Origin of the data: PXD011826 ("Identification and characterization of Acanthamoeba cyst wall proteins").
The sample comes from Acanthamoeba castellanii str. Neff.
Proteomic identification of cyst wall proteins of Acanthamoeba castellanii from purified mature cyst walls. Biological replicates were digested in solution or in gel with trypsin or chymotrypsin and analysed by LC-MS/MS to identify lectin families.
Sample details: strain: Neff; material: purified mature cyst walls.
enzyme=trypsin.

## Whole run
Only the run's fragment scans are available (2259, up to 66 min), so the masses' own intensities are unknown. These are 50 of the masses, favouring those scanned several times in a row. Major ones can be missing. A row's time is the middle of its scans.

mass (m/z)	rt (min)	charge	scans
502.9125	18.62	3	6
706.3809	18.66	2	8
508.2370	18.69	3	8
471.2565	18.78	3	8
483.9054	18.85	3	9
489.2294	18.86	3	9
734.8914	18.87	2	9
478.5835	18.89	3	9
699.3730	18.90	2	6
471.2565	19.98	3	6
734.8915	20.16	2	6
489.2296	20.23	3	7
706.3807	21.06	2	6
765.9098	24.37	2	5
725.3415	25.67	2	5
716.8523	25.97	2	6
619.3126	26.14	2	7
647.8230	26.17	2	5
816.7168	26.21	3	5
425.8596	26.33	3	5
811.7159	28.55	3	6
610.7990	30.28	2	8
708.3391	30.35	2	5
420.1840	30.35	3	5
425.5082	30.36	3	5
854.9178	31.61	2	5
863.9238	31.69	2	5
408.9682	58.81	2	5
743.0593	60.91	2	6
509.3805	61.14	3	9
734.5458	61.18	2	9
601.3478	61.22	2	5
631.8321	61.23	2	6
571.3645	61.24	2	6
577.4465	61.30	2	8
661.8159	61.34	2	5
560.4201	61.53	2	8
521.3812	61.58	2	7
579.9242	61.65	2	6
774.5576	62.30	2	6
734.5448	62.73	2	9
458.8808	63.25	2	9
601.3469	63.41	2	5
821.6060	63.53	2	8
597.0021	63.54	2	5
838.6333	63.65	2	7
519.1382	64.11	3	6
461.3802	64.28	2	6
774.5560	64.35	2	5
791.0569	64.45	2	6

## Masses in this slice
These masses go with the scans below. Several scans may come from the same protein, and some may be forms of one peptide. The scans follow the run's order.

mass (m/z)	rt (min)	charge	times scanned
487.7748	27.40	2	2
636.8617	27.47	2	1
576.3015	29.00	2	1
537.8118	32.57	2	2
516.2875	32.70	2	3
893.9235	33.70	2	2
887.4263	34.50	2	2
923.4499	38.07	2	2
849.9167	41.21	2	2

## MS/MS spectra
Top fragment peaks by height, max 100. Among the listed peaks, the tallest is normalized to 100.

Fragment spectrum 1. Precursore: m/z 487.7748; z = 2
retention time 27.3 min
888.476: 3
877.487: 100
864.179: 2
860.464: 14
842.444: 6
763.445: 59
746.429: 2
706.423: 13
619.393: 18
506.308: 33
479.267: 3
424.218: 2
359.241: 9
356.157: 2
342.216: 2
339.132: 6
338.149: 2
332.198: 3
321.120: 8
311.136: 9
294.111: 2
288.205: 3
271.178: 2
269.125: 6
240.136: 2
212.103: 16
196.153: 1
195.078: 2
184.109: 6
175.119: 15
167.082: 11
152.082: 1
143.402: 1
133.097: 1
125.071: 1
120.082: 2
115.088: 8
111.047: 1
Sequence: PNGSLFAIR - very strong
Annotated peaks: 175.119 (y1 +R) | 288.205 (y2 +I) | 359.241 (y3 +A) | 506.308 (y4 +F) | 619.393 (y5 +L) | 706.423 (y6 +S) | 763.445 (y7 +G) | 877.487 (y8 +N) | 212.103 (b2 +PN) | 269.125 (b3 +G) | 356.157 (b4 +S) | 271.178 (y2-NH3) | 342.216 (y3-NH3) | 746.429 (y7-NH3) | 860.464 (y8-NH3) | 195.078 (b2-NH3) | 338.149 (b4-H2O) | 339.132 (b4-NH3) | 184.109 (a2) | 479.267 (p-NH3(2+)) | 332.198 (internal-LFA) | 120.082 (imm F)

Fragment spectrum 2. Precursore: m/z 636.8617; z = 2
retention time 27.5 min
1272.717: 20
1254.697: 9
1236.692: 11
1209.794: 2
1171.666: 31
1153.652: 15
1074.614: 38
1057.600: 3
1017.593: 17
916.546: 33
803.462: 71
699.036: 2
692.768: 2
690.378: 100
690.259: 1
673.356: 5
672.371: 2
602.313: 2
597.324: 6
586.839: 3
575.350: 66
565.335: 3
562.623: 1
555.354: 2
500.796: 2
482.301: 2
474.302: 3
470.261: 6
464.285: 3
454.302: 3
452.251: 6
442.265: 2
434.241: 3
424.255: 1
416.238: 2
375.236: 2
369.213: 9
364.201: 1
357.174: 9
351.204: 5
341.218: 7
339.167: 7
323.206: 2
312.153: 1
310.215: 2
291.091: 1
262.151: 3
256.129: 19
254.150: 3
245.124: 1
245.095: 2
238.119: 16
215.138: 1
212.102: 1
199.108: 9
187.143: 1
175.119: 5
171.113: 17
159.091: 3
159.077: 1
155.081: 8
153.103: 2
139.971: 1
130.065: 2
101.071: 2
Sequence: TPGTLLDTVLSR - very strong
Annotated peaks: 175.119 (y1 +R) | 262.151 (y2 +S) | 375.236 (y3 +L) | 474.302 (y4 +V) | 575.350 (y5 +T) | 690.378 (y6 +D) | 803.462 (y7 +L) | 916.546 (y8 +L) | 1017.593 (y9 +T) | 1074.614 (y10 +G) | 1171.666 (y11 +P) | 199.108 (b2 +TP) | 256.129 (b3 +G) | 357.174 (b4 +T) | 470.261 (b5 +L) | 245.124 (y2-NH3) | 672.371 (y6-H2O) | 673.356 (y6-NH3) | 1153.652 (y11-H2O) | 238.119 (b3-H2O) | 339.167 (b4-H2O) | 452.251 (b5-H2O) | 565.335 (b6-H2O) | 171.113 (a2) | 442.265 (a5) | 1272.717 (p) | 155.081 (internal-PG) | 159.077 (internal-GT) | 187.143 (internal-TL-CO) | 215.138 (internal-TL) | 369.213 (internal-PGTL) | 597.324 (internal-PGTLLD)

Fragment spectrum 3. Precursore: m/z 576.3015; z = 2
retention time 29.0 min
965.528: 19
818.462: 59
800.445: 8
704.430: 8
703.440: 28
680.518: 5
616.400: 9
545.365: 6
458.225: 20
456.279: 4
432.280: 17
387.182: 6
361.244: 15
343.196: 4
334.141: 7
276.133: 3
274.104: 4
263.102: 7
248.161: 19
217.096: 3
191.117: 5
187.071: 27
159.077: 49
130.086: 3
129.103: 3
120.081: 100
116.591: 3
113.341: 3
Sequence: DAFDSALAITK - very strong
Annotated peaks: 248.161 (y2 +TK) | 361.244 (y3 +I) | 432.280 (y4 +A) | 545.365 (y5 +L) | 616.400 (y6 +A) | 703.440 (y7 +S) | 818.462 (y8 +D) | 965.528 (y9 +F) | 187.071 (b2 +DA) | 334.141 (b3 +F) | 129.103 (y1-H2O) | 130.086 (y1-NH3) | 800.445 (y8-H2O) | 159.077 (a2) | 263.102 (internal-FD) | 274.104 (internal-DSA) | 343.196 (internal-SALA) | 120.081 (imm F)

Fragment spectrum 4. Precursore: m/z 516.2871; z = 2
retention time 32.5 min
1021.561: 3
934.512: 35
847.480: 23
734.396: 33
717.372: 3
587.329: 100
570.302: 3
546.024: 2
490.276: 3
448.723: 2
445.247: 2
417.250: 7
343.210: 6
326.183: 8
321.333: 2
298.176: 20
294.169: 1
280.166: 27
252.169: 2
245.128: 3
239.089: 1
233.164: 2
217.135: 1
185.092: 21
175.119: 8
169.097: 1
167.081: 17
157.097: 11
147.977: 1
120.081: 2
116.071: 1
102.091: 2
Sequence: PSLFPFPAR - very strong
Annotated peaks: 175.119 (y1 +R) | 343.210 (y3 +PA) | 490.276 (y4 +F) | 587.329 (y5 +P) | 294.169 (y5(2+)) | 734.396 (y6 +F) | 847.480 (y7 +L) | 934.512 (y8 +S) | 185.092 (b2 +PS) | 298.176 (b3 +L) | 445.247 (b4 +F) | 326.183 (y3-NH3) | 570.302 (y5-NH3) | 717.372 (y6-NH3) | 167.081 (b2-H2O) | 280.166 (b3-H2O) | 157.097 (a2) | 417.250 (a4) | 169.097 (internal-PA) | 245.128 (internal-FP) | 120.081 (imm F)

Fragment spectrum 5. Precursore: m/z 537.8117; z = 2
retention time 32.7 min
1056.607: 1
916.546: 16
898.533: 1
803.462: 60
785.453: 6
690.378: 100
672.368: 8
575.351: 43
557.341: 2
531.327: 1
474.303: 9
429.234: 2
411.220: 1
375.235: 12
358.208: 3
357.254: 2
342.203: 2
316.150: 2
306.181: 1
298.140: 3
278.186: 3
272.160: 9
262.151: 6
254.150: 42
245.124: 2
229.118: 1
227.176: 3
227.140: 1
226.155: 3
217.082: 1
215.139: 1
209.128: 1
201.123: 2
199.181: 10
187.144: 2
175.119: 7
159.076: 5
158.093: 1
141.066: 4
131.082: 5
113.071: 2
Compared with scan 2, the neutral mass is about 198.10 Da lighter. Recurring here: that scan's y1, y2, y3, y4, y5, y6, y7 and y8. Shifted by that mass: scan 2's b4 to 159.076 (b2 here), b5 to 272.160 (b3 here).
Sequence: GTLLDTVLSR - very strong
Annotated peaks: 175.119 (y1 +R) | 262.151 (y2 +S) | 375.235 (y3 +L) | 474.303 (y4 +V) | 575.351 (y5 +T) | 690.378 (y6 +D) | 803.462 (y7 +L) | 916.546 (y8 +L) | 159.076 (b2 +GT) | 272.160 (b3 +L) | 158.093 (y1-NH3) | 245.124 (y2-NH3) | 358.208 (y3-NH3) | 557.341 (y5-H2O) | 672.368 (y6-H2O) | 785.453 (y7-H2O) | 898.533 (y8-H2O) | 141.066 (b2-H2O) | 254.150 (b3-H2O) | 131.082 (a2) | 187.144 (internal-TL-CO) | 199.181 (internal-LL-CO) | 201.123 (internal-TV) | 215.139 (internal-TL) | 217.082 (internal-DT) | 227.176 (internal-LL) | 229.118 (internal-LD) | 298.140 (internal-DTV-H2O) | 316.150 (internal-DTV) | 342.203 (internal-LLD) | 429.234 (internal-LDTV)

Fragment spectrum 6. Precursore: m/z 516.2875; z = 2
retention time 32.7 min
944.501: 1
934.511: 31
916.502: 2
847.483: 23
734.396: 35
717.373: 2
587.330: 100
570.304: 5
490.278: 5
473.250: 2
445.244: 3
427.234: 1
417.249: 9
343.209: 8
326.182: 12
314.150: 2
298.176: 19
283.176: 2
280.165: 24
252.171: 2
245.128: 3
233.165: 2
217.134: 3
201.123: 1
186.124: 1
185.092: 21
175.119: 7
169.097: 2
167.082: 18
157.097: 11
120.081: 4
The same precursor as scan 4 and at about the same time. Shared peaks include scan 4's b4, y1, y3, y4, y5, y6, y7 and y8.
Sequence: PSLFPFPAR - very strong
Annotated peaks: 175.119 (y1 +R) | 343.209 (y3 +PA) | 490.278 (y4 +F) | 587.330 (y5 +P) | 734.396 (y6 +F) | 847.483 (y7 +L) | 934.511 (y8 +S) | 185.092 (b2 +PS) | 298.176 (b3 +L) | 445.244 (b4 +F) | 326.182 (y3-NH3) | 473.250 (y4-NH3) | 570.304 (y5-NH3) | 717.373 (y6-NH3) | 916.502 (y8-H2O) | 167.082 (b2-H2O) | 280.165 (b3-H2O) | 427.234 (b4-H2O) | 157.097 (a2) | 417.249 (a4) | 169.097 (internal-PA) | 201.123 (internal-SL) | 217.134 (internal-FP-CO) | 245.128 (internal-FP) | 120.081 (imm F)

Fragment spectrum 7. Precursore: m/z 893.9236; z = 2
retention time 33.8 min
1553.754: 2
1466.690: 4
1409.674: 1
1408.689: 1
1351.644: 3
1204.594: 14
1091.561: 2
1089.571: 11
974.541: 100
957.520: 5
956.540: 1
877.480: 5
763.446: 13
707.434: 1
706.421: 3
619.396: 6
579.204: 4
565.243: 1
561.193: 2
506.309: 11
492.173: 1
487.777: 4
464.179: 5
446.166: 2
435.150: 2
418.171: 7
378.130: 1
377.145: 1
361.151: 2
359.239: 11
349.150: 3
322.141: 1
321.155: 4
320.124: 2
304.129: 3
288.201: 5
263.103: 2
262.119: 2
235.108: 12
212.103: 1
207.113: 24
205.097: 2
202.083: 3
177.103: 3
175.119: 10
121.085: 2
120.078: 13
Relative to scan 1, the neutral mass is about 812.30 Da heavier. The peaks in common include scan 1's y1, y2, y3, y4, y5, y6, y7 and y8.
Sequence: SFSGGFDDPNGSLFAIR - very strong
Annotated peaks: 175.119 (y1 +R) | 288.201 (y2 +I) | 359.239 (y3 +A) | 506.309 (y4 +F) | 619.396 (y5 +L) | 706.421 (y6 +S) | 763.446 (y7 +G) | 877.480 (y8 +N) | 974.541 (y9 +P) | 487.777 (y9(2+)) | 1089.571 (y10 +D) | 1204.594 (y11 +D) | 1408.689 (y13 +GF) | 235.108 (b2 +SF) | 322.141 (b3 +S) | 956.540 (y9-H2O) | 957.520 (y9-NH3) | 304.129 (b3-H2O) | 361.151 (b4-H2O) | 418.171 (b5-H2O) | 565.243 (b6-H2O) | 207.113 (a2) | 177.103 (internal-GF-CO) | 202.083 (internal-SGG) | 205.097 (internal-GF) | 212.103 (internal-PN) | 262.119 (internal-GGF) | 263.103 (internal-FD) | 320.124 (internal-GFD) | 349.150 (internal-FSGG) | 377.145 (internal-GGFD) | 378.130 (internal-FDD) | 435.150 (internal-GFDD) | 120.078 (imm F)

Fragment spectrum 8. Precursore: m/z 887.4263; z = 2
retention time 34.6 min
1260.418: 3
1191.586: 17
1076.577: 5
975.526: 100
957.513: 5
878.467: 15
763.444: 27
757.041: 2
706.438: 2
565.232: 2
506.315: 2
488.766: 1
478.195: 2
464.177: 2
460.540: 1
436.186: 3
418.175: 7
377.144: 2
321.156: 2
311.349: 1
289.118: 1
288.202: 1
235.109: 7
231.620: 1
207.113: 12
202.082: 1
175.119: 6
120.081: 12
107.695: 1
Compared with scan 1, this peptide measures about 799.30 Da heavier. Shared peaks include scan 1's y1, y2, y4, y6 and y7.
Sequence: SFSGGFDTPN[Deamidated]GSLFAIR - very strong
Annotated peaks: 175.119 (y1 +R) | 288.202 (y2 +I) | 506.315 (y4 +FA) | 706.438 (y6 +SL) | 763.444 (y7 +G) | 878.467 (y8 +N[Deamidated]) | 975.526 (y9 +P) | 1076.577 (y10 +T) | 1191.586 (y11 +D) | 235.109 (b2 +SF) | 436.186 (b5 +SGG) | 957.513 (y9-H2O) | 418.175 (b5-H2O) | 565.232 (b6-H2O) | 207.113 (a2) | 202.082 (internal-SGG) | 377.144 (internal-GGFD) | 120.081 (imm F)

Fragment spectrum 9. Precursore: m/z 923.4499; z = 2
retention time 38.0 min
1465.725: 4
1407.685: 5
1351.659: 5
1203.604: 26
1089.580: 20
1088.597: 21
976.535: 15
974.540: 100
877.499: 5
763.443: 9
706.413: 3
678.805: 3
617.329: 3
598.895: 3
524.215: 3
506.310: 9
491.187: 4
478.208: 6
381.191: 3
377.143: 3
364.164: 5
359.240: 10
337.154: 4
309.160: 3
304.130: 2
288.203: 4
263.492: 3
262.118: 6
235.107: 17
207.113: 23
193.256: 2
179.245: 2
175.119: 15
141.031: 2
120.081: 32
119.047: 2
Against scan 1, the neutral mass is about 871.35 Da heavier. Shared peaks include that scan's y1, y2, y3, y4, y6, y7 and y8.
Sequence: SFFGGFDNPNGSLFAIR - very strong
Annotated peaks: 175.119 (y1 +R) | 288.203 (y2 +I) | 359.240 (y3 +A) | 506.310 (y4 +F) | 706.413 (y6 +SL) | 763.443 (y7 +G) | 877.499 (y8 +N) | 974.540 (y9 +P) | 1088.597 (y10 +N) | 1203.604 (y11 +D) | 1407.685 (y13 +GF) | 235.107 (b2 +SF) | 364.164 (b3-H2O) | 478.208 (b5-H2O) | 207.113 (a2) | 262.118 (internal-FGG) | 377.143 (internal-FDN) | 120.081 (imm F)

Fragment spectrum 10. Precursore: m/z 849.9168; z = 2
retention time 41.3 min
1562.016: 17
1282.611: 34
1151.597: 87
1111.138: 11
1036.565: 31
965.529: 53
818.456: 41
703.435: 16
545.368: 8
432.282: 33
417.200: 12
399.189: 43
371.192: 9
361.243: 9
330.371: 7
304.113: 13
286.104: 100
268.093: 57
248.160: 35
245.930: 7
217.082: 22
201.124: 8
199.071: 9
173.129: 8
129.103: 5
Against scan 3, the neutral mass is about 547.23 Da heavier. The peaks in common include that scan's y2, y3, y4, y5, y7, y8 and y9.
Sequence: DTSLMDAFDSALAITK - very strong
Annotated peaks: 248.160 (y2 +TK) | 361.243 (y3 +I) | 432.282 (y4 +A) | 545.368 (y5 +L) | 703.435 (y7 +SA) | 818.456 (y8 +D) | 965.529 (y9 +F) | 1036.565 (y10 +A) | 1151.597 (y11 +D) | 217.082 (b2 +DT) | 304.113 (b3 +S) | 417.200 (b4 +L) | 129.103 (y1-H2O) | 199.071 (b2-H2O) | 286.104 (b3-H2O) | 399.189 (b4-H2O) | 173.129 (internal-SL-CO) | 201.124 (internal-SL)

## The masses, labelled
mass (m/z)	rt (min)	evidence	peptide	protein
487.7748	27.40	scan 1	PNGSLFAIR	Uncharacterized protein (L8GMG8)
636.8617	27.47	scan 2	TPGTLLDTVLSR	Uncharacterized protein (L8GMG8)
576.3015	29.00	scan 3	DAFDSALAITK	Uncharacterized protein (L8GMG8)
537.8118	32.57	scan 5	GTLLDTVLSR	Uncharacterized protein (L8GMG8)
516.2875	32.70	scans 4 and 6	PSLFPFPAR	Uncharacterized protein (L8GMG8)
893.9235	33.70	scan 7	SFSGGFDDPNGSLFAIR	a variant or close relative of Uncharacterized protein (L8GMG8)
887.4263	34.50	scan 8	SFSGGFDTPN[Deamidated]GSLFAIR	a variant or close relative of Uncharacterized protein (L8GMG8)
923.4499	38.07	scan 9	SFFGGFDNPNGSLFAIR	Uncharacterized protein (L8GMG8)
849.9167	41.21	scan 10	DTSLMDAFDSALAITK	Uncharacterized protein (L8GMG8)

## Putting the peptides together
- Scans 1, 2, 3, 4, 5, 6, 7, 8, 9 and 10: 9 peptides of Uncharacterized protein (ACA1_131600, L8GMG8) or of its close relatives.